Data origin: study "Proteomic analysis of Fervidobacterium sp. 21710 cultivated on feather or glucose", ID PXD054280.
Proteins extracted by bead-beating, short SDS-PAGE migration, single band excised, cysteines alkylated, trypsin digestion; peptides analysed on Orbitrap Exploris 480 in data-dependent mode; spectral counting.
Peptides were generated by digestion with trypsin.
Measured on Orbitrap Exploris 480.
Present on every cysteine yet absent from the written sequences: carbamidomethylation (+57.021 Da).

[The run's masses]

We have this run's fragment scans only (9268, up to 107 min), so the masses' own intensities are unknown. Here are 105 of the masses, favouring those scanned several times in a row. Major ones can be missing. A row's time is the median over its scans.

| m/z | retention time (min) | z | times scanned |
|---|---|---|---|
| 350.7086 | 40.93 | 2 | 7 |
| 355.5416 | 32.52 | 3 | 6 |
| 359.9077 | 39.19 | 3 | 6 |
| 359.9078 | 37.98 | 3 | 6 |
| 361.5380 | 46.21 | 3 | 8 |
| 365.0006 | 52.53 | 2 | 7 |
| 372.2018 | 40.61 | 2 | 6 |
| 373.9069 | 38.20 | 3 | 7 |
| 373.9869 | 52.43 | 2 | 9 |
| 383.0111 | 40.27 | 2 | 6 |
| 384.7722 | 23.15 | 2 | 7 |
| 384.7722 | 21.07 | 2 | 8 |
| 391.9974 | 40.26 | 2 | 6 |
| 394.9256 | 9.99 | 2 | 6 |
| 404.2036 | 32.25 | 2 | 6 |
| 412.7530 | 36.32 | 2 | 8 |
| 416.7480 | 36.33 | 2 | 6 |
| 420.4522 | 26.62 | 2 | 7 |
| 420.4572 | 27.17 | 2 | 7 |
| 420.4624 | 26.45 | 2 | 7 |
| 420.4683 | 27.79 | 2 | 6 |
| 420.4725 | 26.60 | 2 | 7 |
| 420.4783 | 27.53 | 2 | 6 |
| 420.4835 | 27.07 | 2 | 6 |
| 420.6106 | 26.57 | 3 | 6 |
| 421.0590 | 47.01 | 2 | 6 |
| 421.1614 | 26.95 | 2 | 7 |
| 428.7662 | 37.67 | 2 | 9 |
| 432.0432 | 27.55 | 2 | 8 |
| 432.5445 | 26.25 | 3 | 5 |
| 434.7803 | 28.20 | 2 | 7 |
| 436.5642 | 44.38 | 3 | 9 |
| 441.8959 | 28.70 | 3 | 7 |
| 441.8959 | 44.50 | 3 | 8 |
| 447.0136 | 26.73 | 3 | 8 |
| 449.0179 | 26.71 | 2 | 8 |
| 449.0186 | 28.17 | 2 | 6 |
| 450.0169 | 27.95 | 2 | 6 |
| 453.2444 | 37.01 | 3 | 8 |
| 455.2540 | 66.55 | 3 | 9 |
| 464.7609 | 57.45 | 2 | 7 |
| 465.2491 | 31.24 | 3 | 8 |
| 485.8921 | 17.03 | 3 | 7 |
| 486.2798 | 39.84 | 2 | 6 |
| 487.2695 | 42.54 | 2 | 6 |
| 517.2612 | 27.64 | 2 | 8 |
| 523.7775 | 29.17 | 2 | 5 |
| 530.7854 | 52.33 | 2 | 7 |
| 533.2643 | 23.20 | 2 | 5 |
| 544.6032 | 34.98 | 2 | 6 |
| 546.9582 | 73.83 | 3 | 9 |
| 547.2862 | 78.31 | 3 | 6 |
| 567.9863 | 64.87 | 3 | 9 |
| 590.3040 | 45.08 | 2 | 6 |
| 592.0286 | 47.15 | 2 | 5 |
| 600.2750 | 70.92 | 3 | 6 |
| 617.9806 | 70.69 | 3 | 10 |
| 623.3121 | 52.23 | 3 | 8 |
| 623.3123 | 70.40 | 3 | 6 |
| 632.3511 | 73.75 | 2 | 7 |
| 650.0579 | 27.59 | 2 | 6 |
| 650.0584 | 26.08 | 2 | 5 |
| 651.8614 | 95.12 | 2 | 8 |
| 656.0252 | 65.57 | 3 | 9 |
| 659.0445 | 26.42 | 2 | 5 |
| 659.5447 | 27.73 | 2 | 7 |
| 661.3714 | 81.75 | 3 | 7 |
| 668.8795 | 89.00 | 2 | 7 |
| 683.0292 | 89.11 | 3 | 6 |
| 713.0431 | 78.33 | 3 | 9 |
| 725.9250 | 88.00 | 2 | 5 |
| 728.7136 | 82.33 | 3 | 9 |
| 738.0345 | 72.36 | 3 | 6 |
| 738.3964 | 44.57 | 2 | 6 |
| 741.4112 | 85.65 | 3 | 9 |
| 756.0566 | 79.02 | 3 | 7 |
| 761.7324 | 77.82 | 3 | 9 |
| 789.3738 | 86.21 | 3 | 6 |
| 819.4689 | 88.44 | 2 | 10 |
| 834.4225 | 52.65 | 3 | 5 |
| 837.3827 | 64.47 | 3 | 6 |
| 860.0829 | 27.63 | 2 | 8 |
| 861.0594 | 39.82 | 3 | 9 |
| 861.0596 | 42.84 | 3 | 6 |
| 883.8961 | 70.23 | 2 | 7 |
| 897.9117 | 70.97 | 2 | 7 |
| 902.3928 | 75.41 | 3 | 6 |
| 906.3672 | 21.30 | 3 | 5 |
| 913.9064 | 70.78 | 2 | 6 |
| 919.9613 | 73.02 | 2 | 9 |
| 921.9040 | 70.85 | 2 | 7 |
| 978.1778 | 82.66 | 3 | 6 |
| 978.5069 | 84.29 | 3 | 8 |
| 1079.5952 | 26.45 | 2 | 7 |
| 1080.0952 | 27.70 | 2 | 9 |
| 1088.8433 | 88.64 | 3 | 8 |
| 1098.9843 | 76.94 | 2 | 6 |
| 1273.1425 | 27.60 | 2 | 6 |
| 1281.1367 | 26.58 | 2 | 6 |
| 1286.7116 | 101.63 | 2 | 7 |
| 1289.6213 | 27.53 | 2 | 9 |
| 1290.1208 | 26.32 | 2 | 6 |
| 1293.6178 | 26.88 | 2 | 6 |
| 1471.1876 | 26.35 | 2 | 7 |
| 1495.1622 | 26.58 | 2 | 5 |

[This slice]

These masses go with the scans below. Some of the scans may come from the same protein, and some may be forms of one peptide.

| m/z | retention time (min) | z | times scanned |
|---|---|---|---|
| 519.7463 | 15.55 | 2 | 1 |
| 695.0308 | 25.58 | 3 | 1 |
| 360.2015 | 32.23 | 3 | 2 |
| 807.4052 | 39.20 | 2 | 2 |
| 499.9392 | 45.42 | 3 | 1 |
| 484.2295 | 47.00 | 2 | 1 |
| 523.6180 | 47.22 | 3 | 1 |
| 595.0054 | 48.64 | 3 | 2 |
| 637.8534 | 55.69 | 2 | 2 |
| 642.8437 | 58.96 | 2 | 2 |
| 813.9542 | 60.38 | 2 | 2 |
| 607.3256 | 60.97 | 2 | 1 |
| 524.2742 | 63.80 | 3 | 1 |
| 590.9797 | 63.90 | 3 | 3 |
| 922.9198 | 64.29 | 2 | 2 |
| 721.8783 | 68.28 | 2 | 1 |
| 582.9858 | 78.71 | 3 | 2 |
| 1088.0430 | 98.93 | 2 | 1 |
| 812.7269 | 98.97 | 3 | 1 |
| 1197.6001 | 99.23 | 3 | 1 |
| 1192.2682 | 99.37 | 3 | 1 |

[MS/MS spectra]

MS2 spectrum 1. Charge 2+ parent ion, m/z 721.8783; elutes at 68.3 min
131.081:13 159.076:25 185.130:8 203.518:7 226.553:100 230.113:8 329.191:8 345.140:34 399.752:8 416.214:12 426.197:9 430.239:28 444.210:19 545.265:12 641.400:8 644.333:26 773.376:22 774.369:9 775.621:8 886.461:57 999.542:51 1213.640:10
Identified fragments:
y3 329.191
y4 430.239
y5 545.265
y6 644.333
y7 773.376
y8 886.461
y9 999.542
y11 1213.640
b2 159.076
b3 230.113
b4 345.140
b5 444.210
b5-H2O 426.197
a2 131.081
a5 416.214
Top hit: SAADVILEVDTPGR
Confidence in the match: 99%
Source protein: Lipoprotein (JM64_05770, A0A172T3G8, Fervidobacterium pennivorans)

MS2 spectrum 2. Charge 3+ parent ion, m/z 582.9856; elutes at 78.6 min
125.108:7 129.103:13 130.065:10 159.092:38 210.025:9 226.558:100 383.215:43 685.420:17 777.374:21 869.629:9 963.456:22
Identified fragments:
y6 777.374
y7 963.456
b7 685.420
y1-H2O 129.103
immonium W 159.092
Top hit: KVTITAAVWSWDLEK
Confidence in the match: 60%
Source protein: ABC transporter substrate-binding protein (JM64_04320, A0A172T2Q7, Fervidobacterium pennivorans), if the peptide is right

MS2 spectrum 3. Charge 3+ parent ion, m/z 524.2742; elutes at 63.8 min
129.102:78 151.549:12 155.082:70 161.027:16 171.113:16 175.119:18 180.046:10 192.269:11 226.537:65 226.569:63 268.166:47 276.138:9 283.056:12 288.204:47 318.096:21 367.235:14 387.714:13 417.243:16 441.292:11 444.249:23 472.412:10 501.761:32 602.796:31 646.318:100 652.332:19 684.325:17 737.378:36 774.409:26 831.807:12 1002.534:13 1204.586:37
Identified fragments:
y1 175.119
y2 288.204
y3 417.243
y5 646.318
y6 774.409
y6(2+) 387.714
y7(2+) 444.249
y8 1002.534
y8(2+) 501.761
y10 1204.586
y10(2+) 602.796
y11(2+) 652.332
y13(2+) 737.378
b2 155.082
b3 268.166
b4 367.235
b7 684.325
int GL 171.113
int SDD 318.096
Top hit: PGLVSDDLKNDELR
Confidence in the match: 99%
Source protein: ABC transporter substrate-binding protein (JM64_04320, A0A172T2Q7, Fervidobacterium pennivorans)

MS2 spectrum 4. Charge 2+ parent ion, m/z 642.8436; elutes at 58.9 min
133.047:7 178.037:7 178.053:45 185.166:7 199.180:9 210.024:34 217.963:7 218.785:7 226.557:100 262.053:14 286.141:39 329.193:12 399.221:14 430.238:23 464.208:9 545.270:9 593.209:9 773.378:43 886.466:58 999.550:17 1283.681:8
Relative to scan 1, this peptide measures about 158.07 Da lighter. The peaks in common include scan 1's y3, y4, y5, y7, y8 and y9. Moved by the same mass: that scan's b5 to 286.141 (b3 here).
Identified fragments:
y3 329.193
y4 430.238
y5 545.270
y7 773.378
y8 886.466
y9 999.550
b3 286.141
b4 399.221
Top hit: ADVILEVDTPGR
Confidence in the match: 99%
Source protein: Lipoprotein (JM64_05770, A0A172T3G8, Fervidobacterium pennivorans)

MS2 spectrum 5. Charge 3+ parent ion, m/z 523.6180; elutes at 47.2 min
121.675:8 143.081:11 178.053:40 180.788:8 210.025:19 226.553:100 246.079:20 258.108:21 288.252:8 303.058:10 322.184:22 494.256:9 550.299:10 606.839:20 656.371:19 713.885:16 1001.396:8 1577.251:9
Identified fragments:
y6(2+) 322.184
y10(2+) 550.299
y11(2+) 606.839
y12(2+) 656.371
y13(2+) 713.885
b2 143.081
b3 258.108
Top hit: AADVILEVDTPGRGR
Confidence in the match: 90%
Source protein: a variant or close relative of Lipoprotein (JM64_05770, A0A172T3G8, Fervidobacterium pennivorans)

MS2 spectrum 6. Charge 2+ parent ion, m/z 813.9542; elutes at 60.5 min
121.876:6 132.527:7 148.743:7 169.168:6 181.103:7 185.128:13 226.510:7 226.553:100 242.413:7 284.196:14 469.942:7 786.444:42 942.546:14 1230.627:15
Identified fragments:
y8 786.444
y12 1230.627
b2 185.128
b3 284.196
Top hit: AIVICQGVPGTTAAIR
Confidence in the match: 90%
Source protein: Lipoprotein (JM64_05770, A0A172T3G8, Fervidobacterium pennivorans)

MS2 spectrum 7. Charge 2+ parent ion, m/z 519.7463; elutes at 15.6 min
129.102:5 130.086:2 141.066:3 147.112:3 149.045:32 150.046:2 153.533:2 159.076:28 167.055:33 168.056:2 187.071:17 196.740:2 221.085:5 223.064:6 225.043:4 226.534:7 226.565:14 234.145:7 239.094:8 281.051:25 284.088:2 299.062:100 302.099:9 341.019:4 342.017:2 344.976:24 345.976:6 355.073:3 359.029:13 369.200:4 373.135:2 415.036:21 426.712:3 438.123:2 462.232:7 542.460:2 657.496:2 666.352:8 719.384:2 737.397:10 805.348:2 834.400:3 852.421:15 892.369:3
Identified fragments:
y1 147.112
y2 234.145
y5 666.352
y6 737.397
y6(2+) 369.200
y7 852.421
y7(2+) 426.712
y8(2+) 462.232
b2 187.071
b3 302.099
b4 373.135
b7 805.348
b8 892.369
y1-H2O 129.102
y1-NH3 130.086
y6-H2O 719.384
y7-H2O 834.400
b3-H2O 284.088
a2 159.076
Top hit: DADAFRESK
Confidence in the match: 99%
Source protein: ABC transporter substrate-binding protein (JM64_04320, A0A172T2Q7, Fervidobacterium pennivorans)

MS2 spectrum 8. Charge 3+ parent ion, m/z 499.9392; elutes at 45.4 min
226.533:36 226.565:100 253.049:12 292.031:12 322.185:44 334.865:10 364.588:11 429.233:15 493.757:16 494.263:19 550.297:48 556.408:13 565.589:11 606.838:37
Against scan 5, this peptide measures about 71.04 Da lighter. Recurring here: that scan's y6(2+), y10(2+) and y11(2+).
Identified fragments:
y6(2+) 322.185
y8(2+) 429.233
y9(2+) 493.757
y10(2+) 550.297
y11(2+) 606.838
precursor-NH3(3+) 494.263
Top hit: ADVILEVDTPGRGR
Confidence in the match: 90%
Source protein: a variant or close relative of Lipoprotein (JM64_05770, A0A172T3G8, Fervidobacterium pennivorans)

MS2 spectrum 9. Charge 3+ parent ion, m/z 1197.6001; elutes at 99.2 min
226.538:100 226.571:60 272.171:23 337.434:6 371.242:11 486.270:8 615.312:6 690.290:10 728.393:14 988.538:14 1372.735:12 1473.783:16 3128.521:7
Identified fragments:
y2 272.171
y3 371.242
y4 486.270
y5 615.312
y6 728.393
y8 988.538
y12 1372.735
y13 1473.783
b6-H2O 690.290
Top hit: EM[+15.9949]GINFVFVSAPDPLGEQGLTGAQQFILEDVPR
Confidence in the match: 90%
Source protein: Lipoprotein (JM64_05770, A0A172T3G8, Fervidobacterium pennivorans)

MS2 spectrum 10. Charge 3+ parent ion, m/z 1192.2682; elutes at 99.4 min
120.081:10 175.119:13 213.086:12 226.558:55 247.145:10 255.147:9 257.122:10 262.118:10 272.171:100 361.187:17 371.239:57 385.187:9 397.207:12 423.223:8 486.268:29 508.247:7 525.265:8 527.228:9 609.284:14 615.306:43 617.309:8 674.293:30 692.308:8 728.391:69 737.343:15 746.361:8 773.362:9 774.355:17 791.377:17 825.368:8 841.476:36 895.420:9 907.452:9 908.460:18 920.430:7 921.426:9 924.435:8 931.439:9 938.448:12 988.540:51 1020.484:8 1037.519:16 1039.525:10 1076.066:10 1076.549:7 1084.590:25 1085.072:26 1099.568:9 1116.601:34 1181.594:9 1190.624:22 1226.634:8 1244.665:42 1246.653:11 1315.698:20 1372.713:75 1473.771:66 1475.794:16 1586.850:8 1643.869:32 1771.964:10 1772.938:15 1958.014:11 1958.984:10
Against scan 9, the neutral mass is about 16.00 Da lighter. Shared peaks include scan 9's y2, y3, y4, y5, y6, y8, y12 and y13.
Identified fragments:
y1 175.119
y2 272.171
y3 371.239
y4 486.268
y5 615.306
y6 728.391
y7 841.476
y8 988.540
y9 1116.601
y10 1244.665
y11 1315.698
y12 1372.713
y13 1473.771
y14 1586.850
y15 1643.869
y16 1771.964
y18 1958.014
y20(2+) 1084.590
y22(2+) 1190.624
b6 692.308
b7 791.377
b8 938.448
b9 1037.519
y2-NH3 255.147
y9-NH3 1099.568
y10-H2O 1226.634
y20-NH3(2+) 1076.066
y22-H2O(2+) 1181.594
b5-H2O 527.228
b6-H2O 674.293
b7-H2O 773.362
b7-NH3 774.355
b8-H2O 920.430
b8-NH3 921.426
b9-NH3 1020.484
int PD 213.086
int FV 247.145
int NF 262.118
int NFV 361.187
int PLGE 397.207
int PDPL 423.223
int PLGEQ 525.265
int PDPLGE 609.284
immonium F 120.081
Top hit: EMGINFVFVSAPDPLGEQGLTGAQQFILEDVPR
Confidence in the match: 99%
Source protein: Lipoprotein (JM64_05770, A0A172T3G8, Fervidobacterium pennivorans)

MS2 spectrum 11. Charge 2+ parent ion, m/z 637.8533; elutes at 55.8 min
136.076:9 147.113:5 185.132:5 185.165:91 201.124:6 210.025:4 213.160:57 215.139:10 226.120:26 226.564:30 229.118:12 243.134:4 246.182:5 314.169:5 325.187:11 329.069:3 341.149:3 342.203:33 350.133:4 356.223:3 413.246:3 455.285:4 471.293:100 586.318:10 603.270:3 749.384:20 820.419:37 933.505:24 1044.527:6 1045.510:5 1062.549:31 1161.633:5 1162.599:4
Identified fragments:
y1 147.113
y2 246.182
y4 471.293
y5 586.318
y6 749.384
y7 820.419
y8 933.505
y9 1062.549
b2 213.160
b3 342.203
b4 455.285
a2 185.165
int VE-CO 201.124
int EL-CO 215.139
int PQ 226.120
int VE 229.118
int EL 243.134
int ELA 314.169
int PQV 325.187
int DPQ 341.149
int AYD 350.133
immonium Y 136.076
Top hit: IVELAYDPQVK
Confidence in the match: 99%
Source protein: Lipoprotein (JM64_05770, A0A172T3G8, Fervidobacterium pennivorans)

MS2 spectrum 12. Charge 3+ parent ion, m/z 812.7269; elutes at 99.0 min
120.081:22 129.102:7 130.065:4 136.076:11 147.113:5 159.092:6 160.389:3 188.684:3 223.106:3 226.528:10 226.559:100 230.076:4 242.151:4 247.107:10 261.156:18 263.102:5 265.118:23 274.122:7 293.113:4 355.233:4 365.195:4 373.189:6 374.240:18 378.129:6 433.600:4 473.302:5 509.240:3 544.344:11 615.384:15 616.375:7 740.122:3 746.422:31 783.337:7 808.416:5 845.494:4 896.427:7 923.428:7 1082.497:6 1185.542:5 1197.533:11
Identified fragments:
y1 147.113
y2 261.156
y3 374.240
y4 473.302
y5 544.344
y6 615.384
y7 746.422
y8 845.494
b2 293.113
y1-H2O 129.102
b7-H2O 783.337
b8-H2O 896.427
b9-H2O 1082.497
b10-H2O 1197.533
a2 265.118
int DN 230.076
int AAV 242.151
int DF 263.102
int MAA 274.122
int AAVL 355.233
int INH 365.195
int VMAA 373.189
int DFD 378.129
immonium F 120.081
immonium Y 136.076
immonium W 159.092
Top hit: EYSGINHLWDFDNVMAAVLNK
Confidence in the match: 90%
Source protein: ABC transporter substrate-binding protein (JM64_04320, A0A172T2Q7, Fervidobacterium pennivorans)

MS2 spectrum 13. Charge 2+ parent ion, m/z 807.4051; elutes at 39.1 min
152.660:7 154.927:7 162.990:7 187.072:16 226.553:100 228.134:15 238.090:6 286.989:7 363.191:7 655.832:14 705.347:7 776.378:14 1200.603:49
Identified fragments:
y6 705.347
y7 776.378
y11 1200.603
b2 187.072
y12-H2O(2+) 655.832
Top hit: GEVQPEVVAAETQEK
Confidence in the match: 90%
Source protein: ABC transporter substrate-binding protein (JM64_04320, A0A172T2Q7, Fervidobacterium pennivorans)

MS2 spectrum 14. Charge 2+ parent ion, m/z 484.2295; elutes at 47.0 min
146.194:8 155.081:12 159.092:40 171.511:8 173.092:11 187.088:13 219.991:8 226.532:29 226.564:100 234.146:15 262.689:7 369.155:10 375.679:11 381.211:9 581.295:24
Identified fragments:
y2 234.146
y3 381.211
y5 581.295
y6-NH3(2+) 375.679
b3-H2O 369.155
a2 173.092
immonium W 159.092
Top hit: EAWAEFSK
Confidence in the match: 90%
Source protein: a variant or close relative of ABC transporter substrate-binding protein (JM64_04320, A0A172T2Q7, Fervidobacterium pennivorans)

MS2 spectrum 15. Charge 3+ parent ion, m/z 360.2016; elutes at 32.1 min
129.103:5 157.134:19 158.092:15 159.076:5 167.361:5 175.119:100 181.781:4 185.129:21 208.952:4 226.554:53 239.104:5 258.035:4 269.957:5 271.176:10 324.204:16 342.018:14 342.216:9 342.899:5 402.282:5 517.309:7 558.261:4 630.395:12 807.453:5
Identified fragments: no ion series assigned
Top hit: no confident match

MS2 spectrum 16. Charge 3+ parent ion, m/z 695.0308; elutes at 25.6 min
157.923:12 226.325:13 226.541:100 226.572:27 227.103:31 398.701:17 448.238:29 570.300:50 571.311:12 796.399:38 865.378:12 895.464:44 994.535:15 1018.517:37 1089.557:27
Identified fragments:
y9 1018.517
y10 1089.557
b5 570.300
b7 796.399
b7(2+) 398.701
b8 895.464
b8(2+) 448.238
b9 994.535
int PE 227.103
Top hit: RGEVQPEVVAAETQEKANK
Confidence in the match: 90%
Source protein: ABC transporter substrate-binding protein (JM64_04320, A0A172T2Q7, Fervidobacterium pennivorans)

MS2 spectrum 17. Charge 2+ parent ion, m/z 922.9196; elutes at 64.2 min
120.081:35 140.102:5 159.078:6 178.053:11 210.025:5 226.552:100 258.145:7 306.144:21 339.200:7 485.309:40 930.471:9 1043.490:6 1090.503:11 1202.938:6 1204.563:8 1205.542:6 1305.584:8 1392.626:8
Identified fragments:
y4 485.309
y8 930.471
y9 1090.503
y10 1204.563
y11 1305.584
y12 1392.626
b2 159.078
b3 306.144
y2-NH3 258.145
immonium F 120.081
Top hit: TGFFSTNCGMQEPLQK
Confidence in the match: 99%
Source protein: Lipoprotein (JM64_05770, A0A172T3G8, Fervidobacterium pennivorans)

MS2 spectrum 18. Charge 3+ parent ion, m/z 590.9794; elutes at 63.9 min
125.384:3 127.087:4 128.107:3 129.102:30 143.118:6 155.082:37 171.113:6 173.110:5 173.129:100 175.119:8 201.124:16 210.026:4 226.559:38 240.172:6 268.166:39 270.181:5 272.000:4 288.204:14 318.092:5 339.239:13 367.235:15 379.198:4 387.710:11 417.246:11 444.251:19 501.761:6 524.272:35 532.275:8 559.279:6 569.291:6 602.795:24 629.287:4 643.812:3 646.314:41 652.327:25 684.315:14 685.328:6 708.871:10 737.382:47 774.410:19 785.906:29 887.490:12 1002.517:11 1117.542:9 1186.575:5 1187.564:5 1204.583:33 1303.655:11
Against scan 3, the neutral mass is about 200.12 Da heavier. Recurring here: scan 3's y6(2+), y7(2+), y8, y8(2+), y10, y10(2+), y11(2+) and y13(2+).
Identified fragments:
y1 175.119
y2 288.204
y3 417.246
y4 532.275
y5 646.314
y6 774.410
y6(2+) 387.710
y7 887.490
y7(2+) 444.251
y8 1002.517
y8(2+) 501.761
y9 1117.542
y9(2+) 559.279
y10 1204.583
y10(2+) 602.795
y11 1303.655
y11(2+) 652.327
y12(2+) 708.871
y13(2+) 737.382
y14(2+) 785.906
y14(3+) 524.272
b2 201.124
y5-NH3 629.287
y6-NH3(2+) 379.198
y10-H2O 1186.575
y10-NH3 1187.564
y11-NH3(2+) 643.812
a2 173.129
a3 270.181
int PG-CO 127.087
int GL-CO 143.118
int PG 155.082
int GL 171.113
int IPG 268.166
int SDD 318.092
int PGLV 367.235
int PGLVSD 569.291
Top hit: SIPGLVSDDLKNDELR
Confidence in the match: 99%
Source protein: ABC transporter substrate-binding protein (JM64_04320, A0A172T2Q7, Fervidobacterium pennivorans)

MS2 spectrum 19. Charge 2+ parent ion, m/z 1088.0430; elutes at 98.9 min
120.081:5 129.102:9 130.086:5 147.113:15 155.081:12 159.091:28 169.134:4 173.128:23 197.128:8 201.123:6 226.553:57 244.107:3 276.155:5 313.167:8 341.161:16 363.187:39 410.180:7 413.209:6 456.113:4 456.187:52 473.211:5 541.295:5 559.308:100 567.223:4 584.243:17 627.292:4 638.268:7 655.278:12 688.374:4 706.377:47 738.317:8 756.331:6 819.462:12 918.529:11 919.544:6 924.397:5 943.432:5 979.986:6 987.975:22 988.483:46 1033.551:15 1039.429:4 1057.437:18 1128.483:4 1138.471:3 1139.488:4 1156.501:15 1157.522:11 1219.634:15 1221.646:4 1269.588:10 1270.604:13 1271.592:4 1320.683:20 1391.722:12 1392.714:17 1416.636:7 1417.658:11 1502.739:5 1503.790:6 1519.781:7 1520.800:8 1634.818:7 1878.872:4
Identified fragments:
y1 147.113
y2 276.155
y3 363.187
y5 559.308
y6 706.377
y7 819.462
y8 918.529
y9 1033.551
y10 1219.634
y11 1320.683
y12 1391.722
y13 1519.781
y14 1634.818
y17(2+) 987.975
b2 201.123
y1-H2O 129.102
y1-NH3 130.086
y5-H2O 541.295
y13-NH3 1502.739
a2 173.128
int PG 155.081
int VP-CO 169.134
int VP 197.128
int GW 244.107
int PGW 341.161
int PGWD 456.187
int PGWDQ 584.243
immonium F 120.081
immonium W 159.091
y17(2+) M+1 988.483
y12 M+1 1392.714
Top hit: TVPGWDQATWDVIFPVSEK
Confidence in the match: 99%
Source protein: ABC transporter substrate-binding protein (JM64_04320, A0A172T2Q7, Fervidobacterium pennivorans)

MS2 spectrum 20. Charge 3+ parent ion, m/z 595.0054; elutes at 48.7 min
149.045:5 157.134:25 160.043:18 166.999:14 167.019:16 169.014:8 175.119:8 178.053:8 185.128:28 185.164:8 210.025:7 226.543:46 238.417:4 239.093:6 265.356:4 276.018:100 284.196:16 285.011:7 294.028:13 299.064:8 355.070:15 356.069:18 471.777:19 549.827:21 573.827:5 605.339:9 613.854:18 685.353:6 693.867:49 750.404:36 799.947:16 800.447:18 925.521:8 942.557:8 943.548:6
Compared with scan 6, the neutral mass is about 156.10 Da heavier. Shared peaks include that scan's b2 and b3. Moved by the same mass: scan 6's y8 to 942.557 (y9 here).
Identified fragments:
y1 175.119
y9 942.557
y9(2+) 471.777
y11(2+) 549.827
y12(2+) 613.854
y13(2+) 693.867
y14(2+) 750.404
y15(2+) 799.947
b2 185.128
b3 284.196
y9-NH3 925.521
y12-NH3(2+) 605.339
y13-NH3(2+) 685.353
a2 157.134
y15(2+) M+1 800.447
Top hit: AIVICQGVPGTTAAIRR
Confidence in the match: 90%
Source protein: Lipoprotein (JM64_05770, A0A172T3G8, Fervidobacterium pennivorans)

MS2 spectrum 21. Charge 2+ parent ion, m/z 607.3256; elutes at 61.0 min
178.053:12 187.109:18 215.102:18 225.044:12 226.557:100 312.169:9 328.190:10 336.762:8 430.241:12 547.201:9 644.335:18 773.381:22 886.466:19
Compared with scan 4, this peptide measures about 71.04 Da lighter. The peaks in common include scan 4's y4, y7 and y8. Shifted by that mass: scan 4's b3 to 215.102 (b2 here), b4 to 328.190 (b3 here).
Identified fragments:
y4 430.241
y6 644.335
y7 773.381
y8 886.466
b2 215.102
b3 328.190
y3-NH3 312.169
a2 187.109
Top hit: DVILEVDTPGR
Confidence in the match: 99%
Source protein: Lipoprotein (JM64_05770, A0A172T3G8, Fervidobacterium pennivorans)

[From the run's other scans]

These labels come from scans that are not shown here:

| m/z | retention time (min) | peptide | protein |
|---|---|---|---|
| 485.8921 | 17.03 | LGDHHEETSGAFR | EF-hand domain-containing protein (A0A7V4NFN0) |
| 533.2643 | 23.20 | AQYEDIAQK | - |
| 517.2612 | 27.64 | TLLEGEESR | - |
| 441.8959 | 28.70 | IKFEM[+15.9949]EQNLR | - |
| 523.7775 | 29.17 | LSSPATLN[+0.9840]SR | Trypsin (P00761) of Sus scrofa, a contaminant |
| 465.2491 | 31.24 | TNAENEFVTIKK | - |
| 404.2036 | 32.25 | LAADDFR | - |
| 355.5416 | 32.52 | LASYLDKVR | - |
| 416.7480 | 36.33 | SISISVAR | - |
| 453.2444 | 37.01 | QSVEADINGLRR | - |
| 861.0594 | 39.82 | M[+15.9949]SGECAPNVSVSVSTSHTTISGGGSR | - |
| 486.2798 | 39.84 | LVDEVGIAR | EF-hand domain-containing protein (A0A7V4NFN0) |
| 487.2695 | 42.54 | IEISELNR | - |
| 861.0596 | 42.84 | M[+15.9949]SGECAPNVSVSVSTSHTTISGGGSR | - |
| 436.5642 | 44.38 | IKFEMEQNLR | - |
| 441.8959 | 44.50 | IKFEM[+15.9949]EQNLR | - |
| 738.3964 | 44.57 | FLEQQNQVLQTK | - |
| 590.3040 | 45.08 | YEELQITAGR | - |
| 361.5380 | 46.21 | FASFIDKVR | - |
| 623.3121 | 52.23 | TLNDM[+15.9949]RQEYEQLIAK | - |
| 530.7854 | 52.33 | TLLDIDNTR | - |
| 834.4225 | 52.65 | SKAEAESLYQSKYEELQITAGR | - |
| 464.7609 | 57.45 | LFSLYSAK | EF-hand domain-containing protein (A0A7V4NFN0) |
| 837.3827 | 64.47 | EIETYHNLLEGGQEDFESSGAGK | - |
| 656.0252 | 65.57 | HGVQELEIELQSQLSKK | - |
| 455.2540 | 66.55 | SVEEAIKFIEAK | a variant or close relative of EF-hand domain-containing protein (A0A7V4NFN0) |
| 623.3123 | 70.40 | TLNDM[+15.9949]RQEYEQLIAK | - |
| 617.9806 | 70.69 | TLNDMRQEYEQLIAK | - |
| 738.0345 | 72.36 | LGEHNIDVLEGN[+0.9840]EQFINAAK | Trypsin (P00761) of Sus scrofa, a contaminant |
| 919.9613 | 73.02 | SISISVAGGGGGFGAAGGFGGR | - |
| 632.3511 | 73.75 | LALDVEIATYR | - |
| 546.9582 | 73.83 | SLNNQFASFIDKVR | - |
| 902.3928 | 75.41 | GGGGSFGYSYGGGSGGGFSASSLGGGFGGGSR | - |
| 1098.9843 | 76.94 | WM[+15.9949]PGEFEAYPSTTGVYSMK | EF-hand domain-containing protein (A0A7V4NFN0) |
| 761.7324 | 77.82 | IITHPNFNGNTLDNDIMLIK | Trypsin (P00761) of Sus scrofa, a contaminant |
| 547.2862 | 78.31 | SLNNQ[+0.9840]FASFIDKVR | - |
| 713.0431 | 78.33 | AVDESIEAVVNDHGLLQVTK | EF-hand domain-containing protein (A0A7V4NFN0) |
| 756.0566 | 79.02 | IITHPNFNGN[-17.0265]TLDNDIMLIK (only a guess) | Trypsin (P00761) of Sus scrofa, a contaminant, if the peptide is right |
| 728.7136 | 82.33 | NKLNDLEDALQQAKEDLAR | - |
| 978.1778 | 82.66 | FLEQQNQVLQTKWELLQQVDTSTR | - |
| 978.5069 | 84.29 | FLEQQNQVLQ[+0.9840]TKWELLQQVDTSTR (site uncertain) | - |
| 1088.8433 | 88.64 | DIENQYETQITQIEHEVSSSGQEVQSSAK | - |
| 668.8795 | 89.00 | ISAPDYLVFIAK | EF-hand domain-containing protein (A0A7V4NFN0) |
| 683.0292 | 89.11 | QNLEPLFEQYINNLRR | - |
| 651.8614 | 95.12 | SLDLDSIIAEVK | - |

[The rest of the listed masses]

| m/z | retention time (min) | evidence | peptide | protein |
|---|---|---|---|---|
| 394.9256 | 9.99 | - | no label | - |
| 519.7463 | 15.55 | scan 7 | DADAFRESK | ABC transporter substrate-binding protein (A0A172T2Q7) |
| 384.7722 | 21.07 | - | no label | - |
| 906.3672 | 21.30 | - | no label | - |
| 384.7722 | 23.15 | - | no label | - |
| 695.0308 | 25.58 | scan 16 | RGEVQPEVVAAETQEKANK | ABC transporter substrate-binding protein (A0A172T2Q7) |
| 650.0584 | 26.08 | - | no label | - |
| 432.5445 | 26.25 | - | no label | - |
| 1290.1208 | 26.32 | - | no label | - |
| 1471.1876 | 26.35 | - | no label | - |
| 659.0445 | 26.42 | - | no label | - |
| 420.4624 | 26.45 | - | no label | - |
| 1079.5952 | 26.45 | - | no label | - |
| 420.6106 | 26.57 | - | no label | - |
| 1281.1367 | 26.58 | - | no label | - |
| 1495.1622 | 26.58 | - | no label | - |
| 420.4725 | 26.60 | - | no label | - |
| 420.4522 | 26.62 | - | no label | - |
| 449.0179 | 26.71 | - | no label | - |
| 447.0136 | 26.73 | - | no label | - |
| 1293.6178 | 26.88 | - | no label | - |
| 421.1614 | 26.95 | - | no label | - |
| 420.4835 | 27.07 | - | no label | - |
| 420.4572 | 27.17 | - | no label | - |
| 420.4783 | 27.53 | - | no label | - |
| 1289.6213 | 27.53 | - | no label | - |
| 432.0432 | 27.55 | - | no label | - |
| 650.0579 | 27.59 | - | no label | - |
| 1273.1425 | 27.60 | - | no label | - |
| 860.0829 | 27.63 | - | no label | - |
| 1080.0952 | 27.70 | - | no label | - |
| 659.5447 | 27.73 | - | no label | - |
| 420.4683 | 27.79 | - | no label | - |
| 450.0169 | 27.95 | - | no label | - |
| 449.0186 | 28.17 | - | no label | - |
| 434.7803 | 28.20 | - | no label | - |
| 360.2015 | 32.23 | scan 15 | no label | - |
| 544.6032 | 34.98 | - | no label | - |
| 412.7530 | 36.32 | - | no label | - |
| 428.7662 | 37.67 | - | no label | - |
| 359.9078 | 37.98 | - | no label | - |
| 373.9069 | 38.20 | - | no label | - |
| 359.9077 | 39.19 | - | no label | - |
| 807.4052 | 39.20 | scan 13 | GEVQPEVVAAETQEK | ABC transporter substrate-binding protein (A0A172T2Q7) |
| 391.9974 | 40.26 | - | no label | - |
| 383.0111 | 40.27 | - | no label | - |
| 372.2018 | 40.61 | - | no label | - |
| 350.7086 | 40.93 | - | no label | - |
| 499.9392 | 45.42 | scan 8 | ADVILEVDTPGRGR | a variant or close relative of Lipoprotein (A0A172T3G8) |
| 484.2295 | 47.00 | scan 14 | EAWAEFSK | a variant or close relative of ABC transporter substrate-binding protein (A0A172T2Q7) |
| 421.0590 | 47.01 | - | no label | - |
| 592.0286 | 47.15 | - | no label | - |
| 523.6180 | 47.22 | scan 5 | AADVILEVDTPGRGR | a variant or close relative of Lipoprotein (A0A172T3G8) |
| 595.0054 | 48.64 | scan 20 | AIVICQGVPGTTAAIRR | Lipoprotein (A0A172T3G8) |
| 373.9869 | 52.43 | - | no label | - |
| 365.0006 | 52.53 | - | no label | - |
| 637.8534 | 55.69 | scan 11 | IVELAYDPQVK | Lipoprotein (A0A172T3G8) |
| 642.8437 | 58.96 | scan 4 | ADVILEVDTPGR | Lipoprotein (A0A172T3G8) |
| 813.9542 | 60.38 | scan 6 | AIVICQGVPGTTAAIR | Lipoprotein (A0A172T3G8) |
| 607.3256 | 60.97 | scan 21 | DVILEVDTPGR | Lipoprotein (A0A172T3G8) |
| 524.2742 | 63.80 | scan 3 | PGLVSDDLKNDELR | ABC transporter substrate-binding protein (A0A172T2Q7) |
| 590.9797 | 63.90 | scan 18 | SIPGLVSDDLKNDELR | ABC transporter substrate-binding protein (A0A172T2Q7) |
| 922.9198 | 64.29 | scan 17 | TGFFSTNCGMQEPLQK | Lipoprotein (A0A172T3G8) |
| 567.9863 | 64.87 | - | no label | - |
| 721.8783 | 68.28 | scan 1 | SAADVILEVDTPGR | Lipoprotein (A0A172T3G8) |
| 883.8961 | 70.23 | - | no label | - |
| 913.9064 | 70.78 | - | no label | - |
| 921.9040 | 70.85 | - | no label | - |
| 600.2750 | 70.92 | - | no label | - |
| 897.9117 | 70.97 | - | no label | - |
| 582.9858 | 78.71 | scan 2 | KVTITAAVWSWDLEK (uncertain) | ABC transporter substrate-binding protein (A0A172T2Q7), if the peptide is right |
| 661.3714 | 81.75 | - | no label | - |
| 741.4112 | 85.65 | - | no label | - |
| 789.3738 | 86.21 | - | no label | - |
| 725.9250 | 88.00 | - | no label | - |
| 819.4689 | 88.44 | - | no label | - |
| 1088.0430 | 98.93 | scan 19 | TVPGWDQATWDVIFPVSEK | ABC transporter substrate-binding protein (A0A172T2Q7) |
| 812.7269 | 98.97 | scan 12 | EYSGINHLWDFDNVMAAVLNK | ABC transporter substrate-binding protein (A0A172T2Q7) |
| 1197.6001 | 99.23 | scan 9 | EM[+15.9949]GINFVFVSAPDPLGEQGLTGAQQFILEDVPR | Lipoprotein (A0A172T3G8) |
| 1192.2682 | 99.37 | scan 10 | EMGINFVFVSAPDPLGEQGLTGAQQFILEDVPR | Lipoprotein (A0A172T3G8) |
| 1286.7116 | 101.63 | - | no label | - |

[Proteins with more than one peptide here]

- Scans 1, 4, 5, 6, 8, 9, 10, 11, 17, 20 and 21: 10 peptides of Lipoprotein (JM64_05770, A0A172T3G8, Fervidobacterium pennivorans) or of its close relatives.
- Scans 3, 7, 12, 13, 14, 16, 18 and 19: 8 peptides of ABC transporter substrate-binding protein (JM64_04320, A0A172T2Q7, Fervidobacterium pennivorans) or of its close relatives. Scan 2 may belong here too.